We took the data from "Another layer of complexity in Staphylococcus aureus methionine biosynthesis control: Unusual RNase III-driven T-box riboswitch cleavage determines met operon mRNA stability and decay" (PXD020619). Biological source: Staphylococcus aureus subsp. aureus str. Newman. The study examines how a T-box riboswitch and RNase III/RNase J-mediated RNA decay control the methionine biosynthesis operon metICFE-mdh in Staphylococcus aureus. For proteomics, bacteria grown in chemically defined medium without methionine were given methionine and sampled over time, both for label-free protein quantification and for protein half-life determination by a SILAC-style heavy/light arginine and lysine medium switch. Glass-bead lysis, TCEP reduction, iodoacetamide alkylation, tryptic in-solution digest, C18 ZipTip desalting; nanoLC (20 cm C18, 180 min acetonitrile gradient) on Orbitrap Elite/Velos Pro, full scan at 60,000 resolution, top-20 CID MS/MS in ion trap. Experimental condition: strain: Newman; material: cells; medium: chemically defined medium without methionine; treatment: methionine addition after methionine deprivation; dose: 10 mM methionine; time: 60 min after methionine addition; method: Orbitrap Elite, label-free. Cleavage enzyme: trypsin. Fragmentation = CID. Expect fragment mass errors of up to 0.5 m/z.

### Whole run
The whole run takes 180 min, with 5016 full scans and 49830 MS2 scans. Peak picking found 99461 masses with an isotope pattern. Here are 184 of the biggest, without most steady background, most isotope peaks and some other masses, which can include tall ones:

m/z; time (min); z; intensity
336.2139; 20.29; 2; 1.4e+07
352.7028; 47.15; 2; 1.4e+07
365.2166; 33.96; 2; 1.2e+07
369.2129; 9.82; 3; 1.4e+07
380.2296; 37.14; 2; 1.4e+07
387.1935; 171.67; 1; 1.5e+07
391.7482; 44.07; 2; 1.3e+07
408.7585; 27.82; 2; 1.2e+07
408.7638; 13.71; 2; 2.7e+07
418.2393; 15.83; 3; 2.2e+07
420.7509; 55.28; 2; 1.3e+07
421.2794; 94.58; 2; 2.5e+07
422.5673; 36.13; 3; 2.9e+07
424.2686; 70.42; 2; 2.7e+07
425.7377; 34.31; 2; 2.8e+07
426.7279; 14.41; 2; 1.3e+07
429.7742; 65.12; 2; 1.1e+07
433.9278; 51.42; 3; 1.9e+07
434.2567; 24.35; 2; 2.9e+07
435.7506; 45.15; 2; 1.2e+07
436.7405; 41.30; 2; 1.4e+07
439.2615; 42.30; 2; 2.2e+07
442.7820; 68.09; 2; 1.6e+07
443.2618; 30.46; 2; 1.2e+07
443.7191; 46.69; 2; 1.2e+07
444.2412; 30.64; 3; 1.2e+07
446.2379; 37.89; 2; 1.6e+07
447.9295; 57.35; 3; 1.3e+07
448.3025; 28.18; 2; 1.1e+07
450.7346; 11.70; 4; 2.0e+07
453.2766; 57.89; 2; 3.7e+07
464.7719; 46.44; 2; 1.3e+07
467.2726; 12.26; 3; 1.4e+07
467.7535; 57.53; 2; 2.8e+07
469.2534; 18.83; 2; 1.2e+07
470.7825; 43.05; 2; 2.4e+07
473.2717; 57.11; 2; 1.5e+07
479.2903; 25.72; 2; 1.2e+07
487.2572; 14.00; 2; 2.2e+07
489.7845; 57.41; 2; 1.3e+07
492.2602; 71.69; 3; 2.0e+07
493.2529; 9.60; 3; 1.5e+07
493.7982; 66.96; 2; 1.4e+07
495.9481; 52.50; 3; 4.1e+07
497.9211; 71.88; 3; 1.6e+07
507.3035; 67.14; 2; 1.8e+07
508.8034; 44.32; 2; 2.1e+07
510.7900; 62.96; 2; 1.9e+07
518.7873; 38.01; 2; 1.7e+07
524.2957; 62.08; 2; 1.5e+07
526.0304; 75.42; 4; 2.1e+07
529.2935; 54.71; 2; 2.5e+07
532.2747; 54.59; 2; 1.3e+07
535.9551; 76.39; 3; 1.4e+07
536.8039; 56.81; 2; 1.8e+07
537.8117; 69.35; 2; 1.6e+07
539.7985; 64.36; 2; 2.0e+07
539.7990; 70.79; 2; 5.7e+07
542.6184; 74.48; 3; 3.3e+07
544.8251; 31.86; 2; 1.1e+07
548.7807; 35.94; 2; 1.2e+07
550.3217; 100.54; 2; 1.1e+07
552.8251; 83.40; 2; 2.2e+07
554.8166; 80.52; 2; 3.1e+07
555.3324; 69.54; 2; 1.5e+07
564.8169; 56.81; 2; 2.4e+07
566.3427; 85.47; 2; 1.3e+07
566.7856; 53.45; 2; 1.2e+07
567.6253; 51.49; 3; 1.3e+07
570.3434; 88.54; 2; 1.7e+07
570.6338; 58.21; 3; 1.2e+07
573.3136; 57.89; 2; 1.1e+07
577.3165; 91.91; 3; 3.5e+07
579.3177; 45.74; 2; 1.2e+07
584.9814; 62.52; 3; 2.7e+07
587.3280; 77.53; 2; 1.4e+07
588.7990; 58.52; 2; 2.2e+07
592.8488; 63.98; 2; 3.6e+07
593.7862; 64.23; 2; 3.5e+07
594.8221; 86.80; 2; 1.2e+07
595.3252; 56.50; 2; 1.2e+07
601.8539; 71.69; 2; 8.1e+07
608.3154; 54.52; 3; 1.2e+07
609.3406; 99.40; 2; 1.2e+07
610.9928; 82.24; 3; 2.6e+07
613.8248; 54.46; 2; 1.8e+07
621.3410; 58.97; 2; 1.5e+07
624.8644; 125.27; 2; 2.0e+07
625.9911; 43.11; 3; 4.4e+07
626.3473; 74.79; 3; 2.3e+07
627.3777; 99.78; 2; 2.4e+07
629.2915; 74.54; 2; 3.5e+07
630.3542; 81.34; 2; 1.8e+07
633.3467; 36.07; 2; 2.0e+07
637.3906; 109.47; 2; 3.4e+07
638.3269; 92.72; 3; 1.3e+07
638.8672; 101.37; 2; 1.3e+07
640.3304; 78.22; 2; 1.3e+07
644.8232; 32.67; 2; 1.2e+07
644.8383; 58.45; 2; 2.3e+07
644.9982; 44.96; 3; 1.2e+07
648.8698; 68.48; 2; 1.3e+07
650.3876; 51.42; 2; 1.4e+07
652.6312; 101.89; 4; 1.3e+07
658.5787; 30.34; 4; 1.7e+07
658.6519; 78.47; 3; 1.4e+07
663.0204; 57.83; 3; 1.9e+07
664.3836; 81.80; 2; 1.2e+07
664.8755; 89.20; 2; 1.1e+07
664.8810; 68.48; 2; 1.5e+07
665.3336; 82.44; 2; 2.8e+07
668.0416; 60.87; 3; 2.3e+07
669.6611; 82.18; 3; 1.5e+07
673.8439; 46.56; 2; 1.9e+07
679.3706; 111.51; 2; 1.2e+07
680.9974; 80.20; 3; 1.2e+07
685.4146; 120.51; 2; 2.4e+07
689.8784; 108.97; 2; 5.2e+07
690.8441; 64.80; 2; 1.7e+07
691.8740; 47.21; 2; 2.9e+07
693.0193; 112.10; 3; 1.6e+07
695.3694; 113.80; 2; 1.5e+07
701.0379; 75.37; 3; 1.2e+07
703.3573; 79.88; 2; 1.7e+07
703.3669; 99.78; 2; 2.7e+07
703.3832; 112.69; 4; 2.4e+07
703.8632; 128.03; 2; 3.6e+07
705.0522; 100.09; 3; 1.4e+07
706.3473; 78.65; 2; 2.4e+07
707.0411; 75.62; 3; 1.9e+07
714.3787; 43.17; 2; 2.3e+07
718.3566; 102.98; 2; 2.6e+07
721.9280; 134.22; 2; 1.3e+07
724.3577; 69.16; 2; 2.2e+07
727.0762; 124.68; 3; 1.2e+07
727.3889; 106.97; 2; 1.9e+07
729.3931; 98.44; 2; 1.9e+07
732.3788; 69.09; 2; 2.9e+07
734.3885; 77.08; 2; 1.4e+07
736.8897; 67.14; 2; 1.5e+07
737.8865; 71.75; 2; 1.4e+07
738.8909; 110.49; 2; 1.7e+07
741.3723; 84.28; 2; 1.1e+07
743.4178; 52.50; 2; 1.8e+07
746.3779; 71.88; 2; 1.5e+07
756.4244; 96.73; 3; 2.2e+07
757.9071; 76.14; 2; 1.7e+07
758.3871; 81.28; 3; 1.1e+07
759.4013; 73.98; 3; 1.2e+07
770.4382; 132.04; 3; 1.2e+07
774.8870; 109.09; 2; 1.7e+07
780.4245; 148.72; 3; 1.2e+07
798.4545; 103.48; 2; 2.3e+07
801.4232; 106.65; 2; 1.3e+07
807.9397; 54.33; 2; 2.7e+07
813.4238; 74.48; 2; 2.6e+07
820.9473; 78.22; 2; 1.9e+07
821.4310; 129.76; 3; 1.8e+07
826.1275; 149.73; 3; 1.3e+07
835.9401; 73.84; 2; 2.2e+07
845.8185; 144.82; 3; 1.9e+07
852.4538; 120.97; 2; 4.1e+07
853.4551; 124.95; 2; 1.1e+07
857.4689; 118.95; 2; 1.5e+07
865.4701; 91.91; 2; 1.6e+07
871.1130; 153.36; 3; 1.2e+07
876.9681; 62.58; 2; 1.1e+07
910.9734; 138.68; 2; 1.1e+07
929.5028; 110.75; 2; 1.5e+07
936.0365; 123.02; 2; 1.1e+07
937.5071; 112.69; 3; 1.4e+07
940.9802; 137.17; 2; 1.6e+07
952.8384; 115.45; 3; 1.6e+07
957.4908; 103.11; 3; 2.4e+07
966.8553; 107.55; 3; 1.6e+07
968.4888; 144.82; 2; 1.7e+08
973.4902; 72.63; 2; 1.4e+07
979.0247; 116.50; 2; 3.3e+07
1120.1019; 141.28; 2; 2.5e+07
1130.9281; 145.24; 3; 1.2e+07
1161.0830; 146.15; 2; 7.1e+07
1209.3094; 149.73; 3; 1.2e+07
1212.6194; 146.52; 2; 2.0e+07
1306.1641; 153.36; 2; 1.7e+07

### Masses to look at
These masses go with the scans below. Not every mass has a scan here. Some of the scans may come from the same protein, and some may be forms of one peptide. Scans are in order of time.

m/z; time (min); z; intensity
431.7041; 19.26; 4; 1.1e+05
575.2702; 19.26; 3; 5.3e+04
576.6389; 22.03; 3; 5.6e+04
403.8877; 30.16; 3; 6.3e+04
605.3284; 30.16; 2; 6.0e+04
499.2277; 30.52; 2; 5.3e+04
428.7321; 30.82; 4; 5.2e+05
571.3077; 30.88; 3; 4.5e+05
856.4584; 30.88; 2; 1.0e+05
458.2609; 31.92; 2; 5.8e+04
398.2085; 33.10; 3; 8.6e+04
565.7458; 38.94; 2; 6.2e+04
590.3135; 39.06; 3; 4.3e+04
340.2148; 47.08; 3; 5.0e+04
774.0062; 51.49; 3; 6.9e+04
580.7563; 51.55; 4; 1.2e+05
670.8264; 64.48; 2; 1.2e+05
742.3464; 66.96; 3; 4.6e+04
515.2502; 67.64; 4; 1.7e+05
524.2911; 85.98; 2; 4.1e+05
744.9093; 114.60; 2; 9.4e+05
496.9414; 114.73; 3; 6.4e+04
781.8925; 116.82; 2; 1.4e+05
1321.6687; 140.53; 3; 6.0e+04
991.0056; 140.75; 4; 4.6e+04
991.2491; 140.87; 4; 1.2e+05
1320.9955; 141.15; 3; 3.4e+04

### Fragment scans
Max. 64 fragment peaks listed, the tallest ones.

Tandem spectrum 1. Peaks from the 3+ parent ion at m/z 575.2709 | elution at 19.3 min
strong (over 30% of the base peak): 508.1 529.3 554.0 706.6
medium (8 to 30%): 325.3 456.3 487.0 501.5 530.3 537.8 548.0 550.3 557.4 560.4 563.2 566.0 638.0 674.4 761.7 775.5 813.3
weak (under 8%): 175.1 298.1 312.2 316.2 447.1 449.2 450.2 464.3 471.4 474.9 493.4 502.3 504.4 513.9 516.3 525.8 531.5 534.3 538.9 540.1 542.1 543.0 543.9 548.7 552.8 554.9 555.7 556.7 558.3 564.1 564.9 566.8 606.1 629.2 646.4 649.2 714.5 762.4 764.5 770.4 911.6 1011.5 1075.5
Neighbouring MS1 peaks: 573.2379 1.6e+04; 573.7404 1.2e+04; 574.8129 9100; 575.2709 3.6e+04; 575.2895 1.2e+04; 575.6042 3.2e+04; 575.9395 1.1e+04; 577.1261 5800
Peak labels: y1 at 175.1, y2 at 312.2, y3 at 449.2, y4 at 550.3, y5 at 649.2, y5 2+ at 325.3, y6 at 764.5, y7 at 911.6, y7 2+ at 456.3, y10 2+ at 638.0, y11 2+ at 706.6, y12 2+ at 770.4, y13 3+ at 537.8, b7 at 813.3, b9 at 1075.5, b13 2+ at 775.5, y12-H2O 3+ at 508.1, b9-H2O 2+ at 529.3, y12-H2O 2+ or y12-NH3 2+ at 761.7
Rank 1: LAQHM[+15.9949]TDFDVTHHR (99%)
Source protein: Peroxide-responsive repressor PerR (perR, Q9RQL3)

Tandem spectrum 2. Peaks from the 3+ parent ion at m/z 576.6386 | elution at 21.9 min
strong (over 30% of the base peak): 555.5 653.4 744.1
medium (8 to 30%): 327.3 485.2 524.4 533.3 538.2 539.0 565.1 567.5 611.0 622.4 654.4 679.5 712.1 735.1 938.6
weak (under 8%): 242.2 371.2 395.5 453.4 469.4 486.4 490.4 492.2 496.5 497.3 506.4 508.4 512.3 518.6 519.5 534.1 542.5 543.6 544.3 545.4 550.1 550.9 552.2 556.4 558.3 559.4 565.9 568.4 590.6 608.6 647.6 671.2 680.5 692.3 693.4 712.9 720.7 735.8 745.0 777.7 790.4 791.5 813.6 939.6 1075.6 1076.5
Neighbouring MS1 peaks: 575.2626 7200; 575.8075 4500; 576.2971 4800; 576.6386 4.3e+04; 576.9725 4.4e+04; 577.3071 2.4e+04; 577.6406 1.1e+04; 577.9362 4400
Peak labels: y4 at 485.2, y6 at 653.4, y6 2+ at 327.3, y7 at 790.4, y8 2+ at 469.4, y11 2+ at 611.0, y12 2+ at 679.5, y13 2+ at 744.1, b2 at 242.2, b4 at 508.4, b6 at 692.3, b8 at 938.6, b9 at 1075.6, b11 2+ at 622.4, y13-H2O 2+ at 735.1, b9 2+ or y5-H2O at 538.2, y6 13C at 654.4, b8 13C at 939.6, b9 13C at 1076.5
Rank 1: LQEHAIVM[+15.9949]HPAPVNR (99%)
Source protein: Aspartate carbamoyltransferase catalytic subunit (pyrB, A6QGA1)

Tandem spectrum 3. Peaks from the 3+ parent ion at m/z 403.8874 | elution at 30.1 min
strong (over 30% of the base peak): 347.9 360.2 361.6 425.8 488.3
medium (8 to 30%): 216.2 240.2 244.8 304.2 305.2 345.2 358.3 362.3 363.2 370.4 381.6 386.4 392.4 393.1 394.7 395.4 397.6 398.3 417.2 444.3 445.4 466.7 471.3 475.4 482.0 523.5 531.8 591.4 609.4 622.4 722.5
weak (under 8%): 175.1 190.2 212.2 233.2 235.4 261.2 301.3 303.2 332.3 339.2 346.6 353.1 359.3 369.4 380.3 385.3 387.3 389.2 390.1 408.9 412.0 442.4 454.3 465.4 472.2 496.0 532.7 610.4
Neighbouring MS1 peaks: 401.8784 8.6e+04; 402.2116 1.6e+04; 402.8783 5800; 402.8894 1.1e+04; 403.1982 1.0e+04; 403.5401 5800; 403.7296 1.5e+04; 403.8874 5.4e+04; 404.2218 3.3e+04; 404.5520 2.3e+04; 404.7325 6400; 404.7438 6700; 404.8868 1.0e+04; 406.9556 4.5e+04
Peak labels: y1 at 175.1, y2 at 303.2, y3 at 360.2, y4 at 488.3, y4 2+ at 244.8, y5 2+ at 301.3, y6 2+ at 358.3, y8 2+ at 475.4, y9 2+ at 531.8, b2 at 261.2, b5 at 609.4, b5 2+ at 305.2, b6 at 722.5, b6 2+ at 361.6, b7 2+ at 425.8, b8 2+ at 454.3, y4-NH3 at 471.3, b3-H2O at 380.3, b5-H2O at 591.4, b8-H2O 2+ at 445.4, a2 at 233.2, a3 at 370.4, y4-NH3 13C at 472.2, b5 13C at 610.4
Rank 1: FLHPNLQGQR (99%)
Source protein: Staphopain A (sspP, P65825)

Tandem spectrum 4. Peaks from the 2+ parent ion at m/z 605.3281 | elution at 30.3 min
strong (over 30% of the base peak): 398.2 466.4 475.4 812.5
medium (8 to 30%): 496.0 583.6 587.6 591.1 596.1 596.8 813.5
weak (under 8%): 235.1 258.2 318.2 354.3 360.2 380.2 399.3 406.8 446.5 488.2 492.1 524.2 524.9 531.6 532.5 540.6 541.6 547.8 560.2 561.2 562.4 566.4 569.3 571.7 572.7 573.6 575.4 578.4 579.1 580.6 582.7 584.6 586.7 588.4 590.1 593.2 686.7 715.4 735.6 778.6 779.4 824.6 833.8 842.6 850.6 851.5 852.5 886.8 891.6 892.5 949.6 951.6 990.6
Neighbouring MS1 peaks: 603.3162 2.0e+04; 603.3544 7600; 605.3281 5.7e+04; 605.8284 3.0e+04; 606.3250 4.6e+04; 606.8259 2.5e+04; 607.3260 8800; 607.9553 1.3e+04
The same neutral mass as scan 3, in a different charge state and at about the same time. The peaks in common include scan 3's y3, y4 and y8 2+.
Peak labels: y3 at 360.2, y4 at 488.2, y6 at 715.4, y7 at 812.5, y7 2+ at 406.8, y8 at 949.6, y8 2+ at 475.4, b3 at 398.2, b7 at 850.6, b3-H2O at 380.2, prec-H2O 2+ at 596.1, b3 13C at 399.3, y7 13C at 813.5, b7 13C at 851.5
Rank 1: FLHPNLQGQR (99%)
Source protein: Staphopain A (sspP, P65825)

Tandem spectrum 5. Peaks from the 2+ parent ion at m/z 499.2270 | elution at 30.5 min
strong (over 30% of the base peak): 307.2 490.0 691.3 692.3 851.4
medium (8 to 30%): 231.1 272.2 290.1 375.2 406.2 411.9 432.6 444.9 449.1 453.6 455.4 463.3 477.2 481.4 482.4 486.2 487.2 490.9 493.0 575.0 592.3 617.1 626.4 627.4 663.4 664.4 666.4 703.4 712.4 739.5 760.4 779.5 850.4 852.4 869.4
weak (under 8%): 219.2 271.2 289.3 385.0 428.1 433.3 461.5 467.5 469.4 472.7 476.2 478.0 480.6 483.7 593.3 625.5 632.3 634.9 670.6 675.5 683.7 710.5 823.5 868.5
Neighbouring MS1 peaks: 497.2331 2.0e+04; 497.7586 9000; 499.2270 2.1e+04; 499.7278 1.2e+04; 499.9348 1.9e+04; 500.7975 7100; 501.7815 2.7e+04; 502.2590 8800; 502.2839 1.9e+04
Peak labels: y2 at 307.2, y3 at 406.2, y4 at 463.3, y5 at 626.4, y6 at 739.5, y7 at 850.4, b5 at 592.3, b6 at 691.3, b7 at 851.4, y2-H2O at 289.3, a2 at 231.1, a7 at 823.5, prec-H2O 2+ at 490.0, b5 13C at 593.3, y5 13C at 627.4, b6 13C at 692.3, b7 13C at 852.4
Rank 1: M[+15.9949]E[-18.0106]IYGVC[+57.0215]K (90%)
Source protein: Peroxide-responsive repressor PerR (perR, Q9RQL3)

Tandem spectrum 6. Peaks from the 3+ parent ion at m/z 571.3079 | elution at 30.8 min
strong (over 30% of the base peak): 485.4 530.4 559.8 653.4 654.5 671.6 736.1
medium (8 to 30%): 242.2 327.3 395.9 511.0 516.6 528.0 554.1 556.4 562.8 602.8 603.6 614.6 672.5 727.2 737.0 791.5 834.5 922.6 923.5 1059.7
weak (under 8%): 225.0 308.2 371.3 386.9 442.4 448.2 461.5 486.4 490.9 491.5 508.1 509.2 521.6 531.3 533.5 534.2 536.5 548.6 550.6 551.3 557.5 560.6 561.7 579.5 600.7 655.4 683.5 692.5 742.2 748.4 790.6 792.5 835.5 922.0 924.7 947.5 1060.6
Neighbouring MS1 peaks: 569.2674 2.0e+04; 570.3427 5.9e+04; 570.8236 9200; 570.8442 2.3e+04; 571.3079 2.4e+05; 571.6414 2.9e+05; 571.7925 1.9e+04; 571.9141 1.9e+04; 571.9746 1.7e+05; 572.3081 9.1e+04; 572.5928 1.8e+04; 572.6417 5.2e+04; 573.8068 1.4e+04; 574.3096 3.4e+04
Compared with scan 2, the neutral mass is about 15.99 Da lighter. Shared peaks include that scan's b2, b6, y4, y6, y6 2+ and y7. Shifted by that mass, divided by the ion's charge: scan 2's b8 to 922.6, b9 to 1059.7, b11 2+ to 614.6, y8 2+ to 461.5, y11 2+ to 602.8.
Peak labels: y4 at 485.4, y5 at 556.4, y6 at 653.4, y6 2+ at 327.3, y7 at 790.6, y7 2+ at 395.9, y8 2+ at 461.5, y9 2+ at 511.0, y11 2+ at 602.8, y12 2+ at 671.6, y13 2+ at 736.1, b2 at 242.2, b6 at 692.5, b7 at 791.5, b8 at 922.6, b9 at 1059.7, b9 2+ at 530.4, b11 2+ at 614.6, y4 13C at 486.4, y6 13C at 654.5, b7 13C at 792.5, b8 13C at 923.5, b9 13C at 1060.6
Rank 1: LQEHAIVMHPAPVNR (99%)
Source protein: Aspartate carbamoyltransferase catalytic subunit (pyrB, A6QGA1)

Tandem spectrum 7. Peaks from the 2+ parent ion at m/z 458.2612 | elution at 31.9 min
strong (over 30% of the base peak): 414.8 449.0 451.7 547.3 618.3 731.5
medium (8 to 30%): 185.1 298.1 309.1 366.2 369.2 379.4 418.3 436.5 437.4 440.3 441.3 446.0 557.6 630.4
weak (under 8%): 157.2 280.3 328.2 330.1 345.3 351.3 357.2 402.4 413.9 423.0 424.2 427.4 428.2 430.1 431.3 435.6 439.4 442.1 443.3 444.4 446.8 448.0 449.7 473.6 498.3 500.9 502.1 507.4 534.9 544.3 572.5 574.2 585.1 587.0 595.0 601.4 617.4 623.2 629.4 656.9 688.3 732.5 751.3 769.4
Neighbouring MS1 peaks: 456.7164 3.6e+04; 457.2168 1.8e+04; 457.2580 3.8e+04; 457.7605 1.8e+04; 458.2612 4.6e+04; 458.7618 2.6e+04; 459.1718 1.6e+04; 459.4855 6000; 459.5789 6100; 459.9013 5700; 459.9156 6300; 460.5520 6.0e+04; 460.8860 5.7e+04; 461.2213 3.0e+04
Peak labels: y4 at 418.3, y5 at 547.3, y6 at 618.3, y7 at 731.5, y7 2+ at 366.2, y8 2+ at 414.8, b2 at 185.1, b3 at 298.1, b4 at 369.2, b5 at 498.3, b8 at 769.4, b4-H2O at 351.3, b8-H2O at 751.3, a2 at 157.2, prec-H2O 2+ at 449.0, y7 13C at 732.5
Rank 1: SPLAESIAK (99%)
Source protein: Low molecular weight protein-tyrosine-phosphatase PtpB (ptpB, P0C5D3)

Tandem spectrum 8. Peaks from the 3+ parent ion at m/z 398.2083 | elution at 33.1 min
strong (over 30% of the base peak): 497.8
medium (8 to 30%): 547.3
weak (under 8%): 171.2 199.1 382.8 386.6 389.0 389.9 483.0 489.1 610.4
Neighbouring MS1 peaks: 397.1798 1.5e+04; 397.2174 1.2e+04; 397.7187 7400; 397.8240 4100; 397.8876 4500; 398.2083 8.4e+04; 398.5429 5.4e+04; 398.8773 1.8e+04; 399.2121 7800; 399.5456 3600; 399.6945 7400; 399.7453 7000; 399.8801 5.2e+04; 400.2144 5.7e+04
Peak labels: y9 2+ at 497.8, y10 2+ at 547.3, b2 at 199.1, a2 at 171.2
Rank 1: VVGGFQFSSHK (60%)
Source protein: isochorismate synthase (NWMN_0912, A0A0H3KFK7), if the peptide is right

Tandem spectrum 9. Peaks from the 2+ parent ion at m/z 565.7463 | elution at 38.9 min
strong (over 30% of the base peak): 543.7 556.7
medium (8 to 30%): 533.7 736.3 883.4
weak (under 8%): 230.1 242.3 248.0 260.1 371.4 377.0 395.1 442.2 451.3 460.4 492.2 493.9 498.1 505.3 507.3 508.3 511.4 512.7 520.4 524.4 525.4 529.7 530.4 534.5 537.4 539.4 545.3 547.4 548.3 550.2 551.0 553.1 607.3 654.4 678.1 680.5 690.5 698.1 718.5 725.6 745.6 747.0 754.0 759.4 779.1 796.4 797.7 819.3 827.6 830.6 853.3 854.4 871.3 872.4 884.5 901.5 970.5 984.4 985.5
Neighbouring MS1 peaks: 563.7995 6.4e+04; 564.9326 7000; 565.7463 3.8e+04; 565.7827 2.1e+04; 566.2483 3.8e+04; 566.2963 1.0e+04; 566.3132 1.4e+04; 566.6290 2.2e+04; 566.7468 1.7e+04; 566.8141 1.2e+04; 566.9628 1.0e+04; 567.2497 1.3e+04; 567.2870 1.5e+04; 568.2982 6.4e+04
Peak labels: y2 at 260.1, y4 at 460.4, y5 at 607.3, y6 at 736.3, y7 at 883.4, y8 at 970.5, b2 at 248.0, b3 at 395.1, b7 at 871.3, b8 at 984.4, b2-H2O at 230.1, prec-H2O 2+ at 556.7, y7 13C at 884.5
Rank 1: C[+57.0215]SFEM[+15.9949]AELK (99%)
Source protein: Aspartate carbamoyltransferase catalytic subunit (pyrB, A6QGA1)

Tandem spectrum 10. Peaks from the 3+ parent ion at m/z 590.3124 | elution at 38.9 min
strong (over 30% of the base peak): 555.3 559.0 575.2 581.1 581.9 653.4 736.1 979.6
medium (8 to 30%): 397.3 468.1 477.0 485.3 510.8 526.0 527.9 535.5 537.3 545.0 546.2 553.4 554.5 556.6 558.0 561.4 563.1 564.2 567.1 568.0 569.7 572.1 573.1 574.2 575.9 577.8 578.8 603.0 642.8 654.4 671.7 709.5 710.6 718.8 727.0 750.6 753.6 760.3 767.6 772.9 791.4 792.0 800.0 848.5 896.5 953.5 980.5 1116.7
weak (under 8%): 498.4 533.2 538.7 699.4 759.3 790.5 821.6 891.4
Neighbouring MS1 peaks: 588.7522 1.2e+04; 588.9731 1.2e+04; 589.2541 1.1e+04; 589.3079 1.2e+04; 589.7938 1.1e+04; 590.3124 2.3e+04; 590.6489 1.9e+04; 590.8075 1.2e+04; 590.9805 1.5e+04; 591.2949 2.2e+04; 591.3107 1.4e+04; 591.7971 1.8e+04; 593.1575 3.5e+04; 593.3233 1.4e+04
Relative to scan 6, the neutral mass is about 57.01 Da heavier. The peaks in common include scan 6's y4, y6, y7, y9 2+, y11 2+, y12 2+ and y13 2+. Moved by the same mass, divided by the ion's charge: that scan's b7 to 848.5, b8 to 979.6, b9 2+ to 559.0.
Peak labels: y4 at 485.3, y6 at 653.4, y7 at 790.5, y9 2+ at 510.8, y11 2+ at 603.0, y12 2+ at 671.7, y13 2+ at 736.1, y14 2+ at 800.0, b7 at 848.5, b8 at 979.6, b9 2+ at 559.0, y6 13C at 654.4, b8 13C at 980.5
Rank 1: [+57.0215]-LQEHAIVMHPAPVNR (75%)
Source protein: Aspartate carbamoyltransferase catalytic subunit (pyrB, A6QGA1), if the peptide is right

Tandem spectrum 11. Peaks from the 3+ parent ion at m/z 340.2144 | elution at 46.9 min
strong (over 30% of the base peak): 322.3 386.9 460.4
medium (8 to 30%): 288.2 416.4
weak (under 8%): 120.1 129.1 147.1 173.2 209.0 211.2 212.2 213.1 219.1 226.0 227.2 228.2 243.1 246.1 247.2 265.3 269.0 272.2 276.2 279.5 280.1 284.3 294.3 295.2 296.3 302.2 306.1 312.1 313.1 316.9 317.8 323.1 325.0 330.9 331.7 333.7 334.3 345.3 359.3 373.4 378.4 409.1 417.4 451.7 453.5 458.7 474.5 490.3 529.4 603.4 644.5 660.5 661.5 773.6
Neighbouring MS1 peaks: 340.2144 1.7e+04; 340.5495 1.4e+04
Peak labels: y3 at 359.3, y4 at 416.4, y6 at 644.5, y7 2+ at 386.9, y8 2+ at 460.4, b6 2+ at 330.9, y1-H2O at 129.1, a2 at 219.1, y4 13C at 417.4
Rank 1: VFKDIGIVK (99%)
Source protein: Peroxide-responsive repressor PerR (perR, Q9RQL3)

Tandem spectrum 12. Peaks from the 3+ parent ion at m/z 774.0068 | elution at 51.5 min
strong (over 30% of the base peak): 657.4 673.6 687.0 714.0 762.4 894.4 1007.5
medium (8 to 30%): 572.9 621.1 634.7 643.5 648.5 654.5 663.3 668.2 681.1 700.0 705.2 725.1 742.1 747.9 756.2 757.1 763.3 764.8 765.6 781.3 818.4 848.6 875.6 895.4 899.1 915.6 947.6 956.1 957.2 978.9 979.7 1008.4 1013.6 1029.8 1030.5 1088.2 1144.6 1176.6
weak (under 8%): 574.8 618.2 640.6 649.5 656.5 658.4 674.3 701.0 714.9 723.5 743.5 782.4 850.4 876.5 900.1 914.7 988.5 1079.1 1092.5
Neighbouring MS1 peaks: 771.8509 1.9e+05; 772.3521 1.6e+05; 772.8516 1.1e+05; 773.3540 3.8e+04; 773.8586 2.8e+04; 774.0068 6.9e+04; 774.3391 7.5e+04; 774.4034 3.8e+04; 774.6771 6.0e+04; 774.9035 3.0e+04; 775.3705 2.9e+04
Peak labels: y6 at 781.3, y7 at 894.4, y8 at 1007.5, y9 at 1144.6, y9 2+ at 572.9, y10 2+ at 654.5, y13 2+ at 848.6, y14 2+ at 899.1, y15 2+ at 956.1, y16 3+ at 687.0, b6 at 762.4, b8 at 1013.6, b9 at 1176.6, b10 2+ at 657.4, b11 2+ at 714.0, b13 2+ at 850.4, b15 2+ at 978.9, b10-H2O 2+ at 648.5, b6 13C at 763.3, y6 13C at 782.4, y7 13C at 895.4, y8 13C at 1008.4
Rank 1: FDFNTHNHYHIIC[+57.0215]EQC[+57.0215]GK (99%)
Source protein: Peroxide-responsive repressor PerR (perR, Q9RQL3)

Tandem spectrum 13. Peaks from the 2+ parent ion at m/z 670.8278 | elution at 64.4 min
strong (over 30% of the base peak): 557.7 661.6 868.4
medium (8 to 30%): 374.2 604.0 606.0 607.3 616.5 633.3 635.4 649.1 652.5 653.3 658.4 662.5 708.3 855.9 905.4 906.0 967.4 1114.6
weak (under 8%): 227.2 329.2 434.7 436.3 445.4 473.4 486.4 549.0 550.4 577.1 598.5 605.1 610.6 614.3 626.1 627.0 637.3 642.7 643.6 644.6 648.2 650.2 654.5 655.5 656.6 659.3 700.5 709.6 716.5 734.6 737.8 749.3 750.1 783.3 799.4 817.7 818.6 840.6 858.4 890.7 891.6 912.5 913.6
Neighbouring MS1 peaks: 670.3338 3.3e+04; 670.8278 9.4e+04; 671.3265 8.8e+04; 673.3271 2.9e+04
Peak labels: y3 at 436.3, y4 at 550.4, y5 at 607.3, y6 at 708.3, y7 at 868.4, y7 2+ at 434.7, y8 at 967.4, y9 at 1114.6, y9 2+ at 557.7, y10 2+ at 614.3, b2 at 227.2, b3 at 374.2, b4 at 473.4, b5 at 633.3, b6 at 734.6, b8 at 905.4, b6-H2O at 716.5, a4 at 445.4, prec-H2O 2+ at 661.6
Rank 1: ILFVC[+57.0215]TGNTC[+57.0215]R (99%)
Source protein: Low molecular weight protein-tyrosine-phosphatase PtpB (ptpB, P0C5D3)

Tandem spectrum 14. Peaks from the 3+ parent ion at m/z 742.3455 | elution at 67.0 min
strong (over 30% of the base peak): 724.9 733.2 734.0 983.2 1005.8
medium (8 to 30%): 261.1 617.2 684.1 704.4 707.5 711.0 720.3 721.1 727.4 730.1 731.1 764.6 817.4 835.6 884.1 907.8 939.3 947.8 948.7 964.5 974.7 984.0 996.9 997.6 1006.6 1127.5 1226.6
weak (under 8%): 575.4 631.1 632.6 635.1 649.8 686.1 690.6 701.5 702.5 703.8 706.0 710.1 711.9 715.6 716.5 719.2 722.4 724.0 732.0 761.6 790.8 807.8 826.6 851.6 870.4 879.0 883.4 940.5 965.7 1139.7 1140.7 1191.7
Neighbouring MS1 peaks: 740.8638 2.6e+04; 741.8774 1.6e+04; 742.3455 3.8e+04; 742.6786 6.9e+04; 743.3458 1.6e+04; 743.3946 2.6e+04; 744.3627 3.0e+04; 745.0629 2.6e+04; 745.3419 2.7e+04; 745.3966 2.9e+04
Peak labels: y2 at 261.1, y5 at 617.2, y6 at 764.6, y7 at 835.6, y8 at 964.5, y13 2+ at 761.6, y15 2+ at 883.4, y16 2+ at 947.8, y17 2+ at 1005.8, b5 at 575.4, b6 at 704.4, b17 2+ at 983.2, y16-H2O 2+ at 939.3, b13-H2O 2+ at 722.4, y8 13C at 965.7
Rank 1: SQDEDEDTKNVEAFLKDNK (99%)
Source protein: isochorismate synthase (NWMN_0912, A0A0H3KFK7)

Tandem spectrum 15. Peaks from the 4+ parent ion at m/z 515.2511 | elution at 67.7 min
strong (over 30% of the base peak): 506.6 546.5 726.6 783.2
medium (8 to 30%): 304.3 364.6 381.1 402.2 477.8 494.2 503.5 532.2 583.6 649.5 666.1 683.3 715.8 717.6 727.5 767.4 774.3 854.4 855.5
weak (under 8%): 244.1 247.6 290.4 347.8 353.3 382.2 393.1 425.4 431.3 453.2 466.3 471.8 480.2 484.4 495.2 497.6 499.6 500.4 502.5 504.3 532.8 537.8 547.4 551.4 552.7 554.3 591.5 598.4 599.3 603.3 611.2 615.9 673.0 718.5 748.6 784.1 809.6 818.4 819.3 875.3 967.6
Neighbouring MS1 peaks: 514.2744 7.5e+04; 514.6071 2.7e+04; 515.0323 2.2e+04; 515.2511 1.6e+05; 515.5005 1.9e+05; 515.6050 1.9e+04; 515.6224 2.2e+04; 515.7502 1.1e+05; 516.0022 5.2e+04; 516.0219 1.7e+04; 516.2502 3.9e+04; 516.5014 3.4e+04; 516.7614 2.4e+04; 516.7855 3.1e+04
Peak labels: no assignments
Rank 1: none found

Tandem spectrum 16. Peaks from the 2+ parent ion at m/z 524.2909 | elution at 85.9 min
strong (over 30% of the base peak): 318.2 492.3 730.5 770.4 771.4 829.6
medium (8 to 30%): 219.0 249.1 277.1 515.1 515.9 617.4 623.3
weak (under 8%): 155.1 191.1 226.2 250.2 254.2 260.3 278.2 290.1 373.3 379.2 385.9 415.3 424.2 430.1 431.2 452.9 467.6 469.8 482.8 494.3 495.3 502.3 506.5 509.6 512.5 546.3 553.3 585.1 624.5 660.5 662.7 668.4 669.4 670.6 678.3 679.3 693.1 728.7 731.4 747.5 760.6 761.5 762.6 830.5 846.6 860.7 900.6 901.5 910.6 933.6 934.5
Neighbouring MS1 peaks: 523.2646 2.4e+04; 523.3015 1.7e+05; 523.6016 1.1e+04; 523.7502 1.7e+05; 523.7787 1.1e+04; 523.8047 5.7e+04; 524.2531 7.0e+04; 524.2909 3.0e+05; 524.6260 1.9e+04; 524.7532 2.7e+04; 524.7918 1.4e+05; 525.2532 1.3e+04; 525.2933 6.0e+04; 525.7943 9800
Peak labels: y2 at 260.3, y3 at 373.3, y4 at 502.3, y5 at 617.4, y6 at 730.5, y7 at 829.6, y8 at 900.6, b2 at 219.0, b3 at 318.2, b4 at 431.2, b5 at 546.3, b7-H2O at 770.4, a2 at 191.1, a3 at 290.1, prec-H2O 2+ at 515.1, y6 13C at 731.4, b7-H2O 13C at 771.4, y7 13C at 830.5
Rank 1: M[+15.9949]AVIDELLK (99%)
Source protein: Aspartate carbamoyltransferase catalytic subunit (pyrB, A6QGA1)

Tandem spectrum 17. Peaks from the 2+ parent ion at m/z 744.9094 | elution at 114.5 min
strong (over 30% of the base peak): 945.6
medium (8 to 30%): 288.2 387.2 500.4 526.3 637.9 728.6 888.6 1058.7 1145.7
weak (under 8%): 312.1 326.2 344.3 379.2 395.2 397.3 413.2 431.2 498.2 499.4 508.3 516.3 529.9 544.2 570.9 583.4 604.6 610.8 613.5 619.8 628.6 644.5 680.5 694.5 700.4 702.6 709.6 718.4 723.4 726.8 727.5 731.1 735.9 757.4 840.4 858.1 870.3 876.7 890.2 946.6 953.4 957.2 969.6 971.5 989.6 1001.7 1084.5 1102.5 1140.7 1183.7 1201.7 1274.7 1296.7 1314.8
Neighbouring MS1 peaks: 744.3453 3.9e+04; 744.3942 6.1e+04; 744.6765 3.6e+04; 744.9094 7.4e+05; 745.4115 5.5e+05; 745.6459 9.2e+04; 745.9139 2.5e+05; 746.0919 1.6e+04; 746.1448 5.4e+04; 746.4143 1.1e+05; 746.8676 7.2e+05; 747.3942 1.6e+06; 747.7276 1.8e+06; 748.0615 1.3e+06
Peak labels: y2 at 288.2, y3 at 387.2, y4 at 500.4, y5 at 613.5, y6 at 728.6, y7 at 888.6, y8 at 945.6, y9 at 1058.7, y9 2+ at 529.9, y10 at 1145.7, y11 at 1274.7, y11 2+ at 637.9, b3 at 344.3, b4 at 431.2, b9 at 989.6, b10 at 1102.5, b11 at 1201.7, b12 at 1314.8, b3-H2O at 326.2, b4-H2O at 413.2, b5-H2O at 526.3, b6-H2O at 583.4, b9-H2O at 971.5, b11-H2O at 1183.7, b12-H2O at 1296.7, a5 at 516.3, prec-H2O 2+ at 735.9, y8 13C at 946.6
Rank 1: TLESIGC[+57.0215]DLLVIR (99%)
Source protein: Aspartate carbamoyltransferase catalytic subunit (pyrB, A6QGA1)

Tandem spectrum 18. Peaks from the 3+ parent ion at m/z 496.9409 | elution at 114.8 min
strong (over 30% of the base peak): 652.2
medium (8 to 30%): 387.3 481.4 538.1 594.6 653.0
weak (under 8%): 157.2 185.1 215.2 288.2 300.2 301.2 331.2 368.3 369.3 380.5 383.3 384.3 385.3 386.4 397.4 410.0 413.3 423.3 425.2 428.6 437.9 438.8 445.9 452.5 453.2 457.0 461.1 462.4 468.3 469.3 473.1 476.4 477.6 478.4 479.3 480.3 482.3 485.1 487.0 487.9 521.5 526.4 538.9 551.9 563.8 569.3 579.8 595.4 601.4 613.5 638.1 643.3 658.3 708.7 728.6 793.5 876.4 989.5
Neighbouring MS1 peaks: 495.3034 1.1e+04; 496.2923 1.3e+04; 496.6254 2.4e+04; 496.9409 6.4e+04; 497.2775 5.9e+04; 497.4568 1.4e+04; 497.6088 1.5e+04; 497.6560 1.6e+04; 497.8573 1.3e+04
Same neutral mass as scan 17, at another charge and at about the same time. The peaks in common include scan 17's b9, y2, y3, y5 and y11 2+.
Peak labels: y2 at 288.2, y3 at 387.3, y5 at 613.5, y11 2+ at 638.1, b8 at 876.4, b9 at 989.5, b10 2+ at 551.9, y1-H2O at 157.2, b4-H2O at 413.3, b5-H2O at 526.4
Rank 1: TLESIGC[+57.0215]DLLVIR (90%)
Source protein: Aspartate carbamoyltransferase catalytic subunit (pyrB, A6QGA1)

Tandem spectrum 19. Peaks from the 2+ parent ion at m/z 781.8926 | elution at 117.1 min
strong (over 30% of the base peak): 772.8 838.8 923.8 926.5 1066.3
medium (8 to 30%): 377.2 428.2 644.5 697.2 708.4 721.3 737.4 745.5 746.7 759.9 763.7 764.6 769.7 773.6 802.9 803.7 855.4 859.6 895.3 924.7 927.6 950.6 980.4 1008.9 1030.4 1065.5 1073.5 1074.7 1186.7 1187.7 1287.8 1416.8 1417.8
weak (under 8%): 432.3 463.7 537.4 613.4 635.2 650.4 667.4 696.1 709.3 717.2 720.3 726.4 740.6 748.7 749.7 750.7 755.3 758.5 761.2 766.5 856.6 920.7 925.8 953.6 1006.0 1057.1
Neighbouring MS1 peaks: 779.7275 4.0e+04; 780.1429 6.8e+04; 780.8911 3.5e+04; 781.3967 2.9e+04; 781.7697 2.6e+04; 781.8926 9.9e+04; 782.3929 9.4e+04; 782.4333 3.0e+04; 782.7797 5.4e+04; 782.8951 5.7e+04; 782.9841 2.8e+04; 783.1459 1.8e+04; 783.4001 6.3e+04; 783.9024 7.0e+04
Peak labels: y8 at 950.6, y10 at 1186.7, y11 at 1287.8, y12 2+ at 708.4, b3 at 377.2, b5 at 613.4, b12 at 1416.8, y11 2+ or b11 2+ at 644.5, prec-H2O 2+ at 772.8, y10 13C at 1187.7, b12 13C at 1417.8
Rank 1: M[+15.9949]QTHVRSFNAVEK (98%)
Source protein: Chromosome partitioning ATPase (NCTC10702_00013, A0A380EA55)

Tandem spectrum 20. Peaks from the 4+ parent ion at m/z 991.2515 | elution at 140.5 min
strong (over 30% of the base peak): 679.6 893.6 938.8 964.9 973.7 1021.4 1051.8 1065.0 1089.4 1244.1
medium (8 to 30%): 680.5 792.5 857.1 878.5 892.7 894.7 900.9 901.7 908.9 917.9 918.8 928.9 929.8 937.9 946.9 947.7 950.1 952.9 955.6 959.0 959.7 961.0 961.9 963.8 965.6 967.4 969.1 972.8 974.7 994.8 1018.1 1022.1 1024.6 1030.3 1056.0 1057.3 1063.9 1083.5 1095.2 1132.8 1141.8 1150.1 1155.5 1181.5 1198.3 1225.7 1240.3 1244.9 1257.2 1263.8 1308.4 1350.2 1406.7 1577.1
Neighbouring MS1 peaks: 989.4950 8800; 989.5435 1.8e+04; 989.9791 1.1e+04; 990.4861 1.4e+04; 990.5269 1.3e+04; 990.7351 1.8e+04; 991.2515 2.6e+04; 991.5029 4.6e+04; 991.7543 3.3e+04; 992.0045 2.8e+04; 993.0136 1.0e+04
Peak labels: y5 at 679.6, y6 at 792.5, y7 at 893.6, y9 at 1063.9, y11 at 1263.8, b18 2+ at 1021.4, b19 2+ at 1065.0, b22 2+ at 1244.1, y10-H2O at 1132.8, b17 2+ or y8 at 964.9, y5 13C at 680.5, y7 13C at 894.7
Rank 1: YLISSHTHPTADEIYQALSPDFPNISVATIYNNLR via the M+1 peak (70%); else YLISSHTHPTADEIYQALSPDFPN[+0.9840]ISVATIYNNLR (15%)
Source protein: Peroxide-responsive repressor PerR (perR, Q9RQL3)

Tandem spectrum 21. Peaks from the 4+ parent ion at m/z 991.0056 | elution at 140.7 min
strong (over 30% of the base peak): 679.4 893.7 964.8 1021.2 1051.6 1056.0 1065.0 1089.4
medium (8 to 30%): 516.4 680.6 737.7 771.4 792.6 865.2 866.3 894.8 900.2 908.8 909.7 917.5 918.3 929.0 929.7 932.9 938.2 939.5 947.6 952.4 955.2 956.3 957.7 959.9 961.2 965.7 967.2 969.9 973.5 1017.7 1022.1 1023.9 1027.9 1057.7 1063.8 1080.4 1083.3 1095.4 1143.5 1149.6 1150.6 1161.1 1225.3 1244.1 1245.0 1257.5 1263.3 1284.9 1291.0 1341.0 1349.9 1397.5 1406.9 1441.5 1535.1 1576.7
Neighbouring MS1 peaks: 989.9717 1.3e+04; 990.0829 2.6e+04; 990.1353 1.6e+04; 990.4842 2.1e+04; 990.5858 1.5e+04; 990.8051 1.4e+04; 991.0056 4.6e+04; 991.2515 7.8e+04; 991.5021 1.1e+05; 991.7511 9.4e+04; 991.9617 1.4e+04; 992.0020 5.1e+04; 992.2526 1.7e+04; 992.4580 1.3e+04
Peak labels: y4 at 516.4, y5 at 679.4, y6 at 792.6, y7 at 893.7, y9 at 1063.8, y16 2+ at 917.5, y17 2+ at 961.2, y18 2+ at 1017.7, b8 at 939.5, b15 2+ at 865.2, b16 2+ at 929.0, b18 2+ at 1021.2, b19 2+ at 1065.0, b22 2+ at 1244.1, b24 2+ at 1349.9, b26 3+ at 967.2, b28 2+ at 1535.1, b34 3+ at 1263.3, y8-NH3 at 947.6, b17 2+ or y8 at 964.8, b19-H2O 2+ or b19-NH3 2+ at 1056.0, y5 13C at 680.6, y7 13C at 894.8
Rank 1: YLISSHTHPTADEIYQALSPDFPNISVATIYNNLR (90%)
Source protein: Peroxide-responsive repressor PerR (perR, Q9RQL3)

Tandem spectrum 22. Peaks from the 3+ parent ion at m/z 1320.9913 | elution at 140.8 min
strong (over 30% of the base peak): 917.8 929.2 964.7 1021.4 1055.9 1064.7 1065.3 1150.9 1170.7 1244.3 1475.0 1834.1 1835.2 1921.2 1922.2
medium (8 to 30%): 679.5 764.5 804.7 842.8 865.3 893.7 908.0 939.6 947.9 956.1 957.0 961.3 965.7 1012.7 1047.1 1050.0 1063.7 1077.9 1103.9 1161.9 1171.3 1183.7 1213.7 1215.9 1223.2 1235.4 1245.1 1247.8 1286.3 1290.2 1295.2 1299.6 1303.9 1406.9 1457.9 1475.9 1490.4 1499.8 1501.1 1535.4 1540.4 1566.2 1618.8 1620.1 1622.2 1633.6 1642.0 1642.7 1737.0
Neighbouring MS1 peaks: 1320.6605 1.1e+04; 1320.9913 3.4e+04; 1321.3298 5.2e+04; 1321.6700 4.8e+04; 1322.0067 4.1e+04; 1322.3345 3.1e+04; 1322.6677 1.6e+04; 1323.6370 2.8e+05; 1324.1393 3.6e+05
The same neutral mass as scan 21, in a different charge state and at about the same time. Shared peaks include scan 21's b18 2+, b19 2+, b22 2+, y5, y7, y9, y16 2+ and y17 2+.
Peak labels: y5 at 679.5, y7 at 893.7, y8 at 964.7, y9 at 1063.7, y10 at 1150.9, y13 at 1475.0, y15 at 1737.0, y16 at 1834.1, y16 2+ at 917.8, y17 at 1921.2, y17 2+ at 961.3, b8 at 939.6, b15 2+ at 865.3, b16 2+ at 929.2, b18 2+ at 1021.4, b19 2+ at 1064.7, b21 2+ at 1170.7, b22 2+ at 1244.3, b30 2+ at 1642.0, y13-NH3 at 1457.9, b19-H2O 2+ at 1055.9, b21-H2O 2+ at 1161.9, b22-H2O 2+ at 1235.4, b27-H2O 2+ at 1490.4, y29-H2O 2+ or y14 at 1622.2, y8 13C at 965.7, y13 13C at 1475.9, y16 13C at 1835.2, y17 13C at 1922.2
Rank 1: YLISSHTHPTADEIYQALSPDFPNISVATIYNNLR (90%)
Source protein: Peroxide-responsive repressor PerR (perR, Q9RQL3)

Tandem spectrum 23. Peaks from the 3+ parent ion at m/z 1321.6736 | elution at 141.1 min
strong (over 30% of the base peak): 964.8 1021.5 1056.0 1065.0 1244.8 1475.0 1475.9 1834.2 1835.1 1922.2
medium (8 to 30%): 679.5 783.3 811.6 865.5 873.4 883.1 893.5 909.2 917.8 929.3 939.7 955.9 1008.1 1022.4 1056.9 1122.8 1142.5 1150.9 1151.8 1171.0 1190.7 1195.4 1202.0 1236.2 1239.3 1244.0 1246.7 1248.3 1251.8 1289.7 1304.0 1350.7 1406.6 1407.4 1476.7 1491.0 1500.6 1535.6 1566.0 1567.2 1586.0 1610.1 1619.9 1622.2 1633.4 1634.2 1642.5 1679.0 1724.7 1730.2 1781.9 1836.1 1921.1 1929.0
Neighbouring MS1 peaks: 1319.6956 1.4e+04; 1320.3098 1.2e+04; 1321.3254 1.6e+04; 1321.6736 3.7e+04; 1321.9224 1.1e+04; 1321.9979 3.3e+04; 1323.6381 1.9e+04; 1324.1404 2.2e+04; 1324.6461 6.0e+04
Peak labels: y5 at 679.5, y7 at 893.5, y8 at 964.8, y10 at 1150.9, y13 at 1475.0, y14 at 1622.2, y16 at 1834.2, y16 2+ at 917.8, y17 at 1921.1, b8 at 939.7, b14 at 1566.0, b17 at 1929.0, b18 2+ at 1021.5, b19 2+ at 1065.0, b22 2+ at 1244.8, b28 2+ at 1535.6, b29 2+ at 1586.0, b30 2+ at 1642.5, b27-H2O 2+ at 1491.0, y10 13C at 1151.8, y13 13C at 1475.9, b14 13C at 1567.2
Rank 1: YLISSHTHPTADEIYQ[+0.9840]ALSPDFPNISVATIYNNLR via the M+1 peak (80%); else YLISSHTHPTADEIYQALSPDFPNISVATIYNNLR via the M+2 peak (5%)
Source protein: Peroxide-responsive repressor PerR (perR, Q9RQL3)

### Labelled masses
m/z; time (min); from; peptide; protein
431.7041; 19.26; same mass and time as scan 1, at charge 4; LAQHM[+15.9949]TDFDVTHHR; perR
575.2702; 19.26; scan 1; LAQHM[+15.9949]TDFDVTHHR; perR
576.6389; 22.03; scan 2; LQEHAIVM[+15.9949]HPAPVNR; pyrB
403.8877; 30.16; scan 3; FLHPNLQGQR; sspP
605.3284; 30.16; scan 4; FLHPNLQGQR; sspP
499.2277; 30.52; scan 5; M[+15.9949]E[-18.0106]IYGVC[+57.0215]K; perR
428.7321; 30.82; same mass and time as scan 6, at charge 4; LQEHAIVMHPAPVNR; pyrB
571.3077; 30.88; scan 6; LQEHAIVMHPAPVNR; pyrB
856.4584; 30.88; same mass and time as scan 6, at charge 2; LQEHAIVMHPAPVNR; pyrB
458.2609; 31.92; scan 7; SPLAESIAK; ptpB
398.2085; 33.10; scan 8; VVGGFQFSSHK (uncertain); isochorismate synthase (A0A0H3KFK7), if the peptide is right
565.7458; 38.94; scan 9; C[+57.0215]SFEM[+15.9949]AELK; pyrB
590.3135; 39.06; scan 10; [+57.0215]-LQEHAIVMHPAPVNR (uncertain); pyrB, if the peptide is right
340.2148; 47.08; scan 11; VFKDIGIVK; perR
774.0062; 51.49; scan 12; FDFNTHNHYHIIC[+57.0215]EQC[+57.0215]GK; perR
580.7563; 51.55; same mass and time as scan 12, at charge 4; FDFNTHNHYHIIC[+57.0215]EQC[+57.0215]GK; perR
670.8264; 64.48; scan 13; ILFVC[+57.0215]TGNTC[+57.0215]R; ptpB
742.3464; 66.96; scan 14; SQDEDEDTKNVEAFLKDNK; isochorismate synthase (A0A0H3KFK7)
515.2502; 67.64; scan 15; no label; -
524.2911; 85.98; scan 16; M[+15.9949]AVIDELLK; pyrB
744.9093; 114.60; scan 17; TLESIGC[+57.0215]DLLVIR; pyrB
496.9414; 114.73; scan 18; TLESIGC[+57.0215]DLLVIR; pyrB
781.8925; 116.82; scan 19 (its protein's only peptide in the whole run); M[+15.9949]QTHVRSFNAVEK; Chromosome partitioning ATPase (A0A380EA55) (rests on one peptide)
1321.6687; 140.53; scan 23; YLISSHTHPTADEIYQ[+0.9840]ALSPDFPNISVATIYNNLR via the M+1 peak (uncertain); perR
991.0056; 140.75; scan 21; YLISSHTHPTADEIYQALSPDFPNISVATIYNNLR; perR
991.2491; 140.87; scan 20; YLISSHTHPTADEIYQALSPDFPNISVATIYNNLR via the M+1 peak (modification uncertain); perR
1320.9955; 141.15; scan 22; YLISSHTHPTADEIYQALSPDFPNISVATIYNNLR; perR

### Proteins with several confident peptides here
- Scans 1, 5, 11, 12, 20, 21, 22 and 23: 5 peptides of Peroxide-responsive repressor PerR (perR, Q9RQL3). These scans cover residues 36-79, 90-107 and 122-143 of its 148 residues.
- Scans 2, 6, 9, 16, 17 and 18: 4 peptides of Aspartate carbamoyltransferase catalytic subunit (pyrB, A6QGA1). These scans cover residues 53-61, 88-100, 243-257 and 285-293 of its 293 residues. Scan 10 may belong here too.
- Scans 7 and 13: 2 peptides of Low molecular weight protein-tyrosine-phosphatase PtpB (ptpB, P0C5D3). These scans cover residues 3-22 of its 139 residues.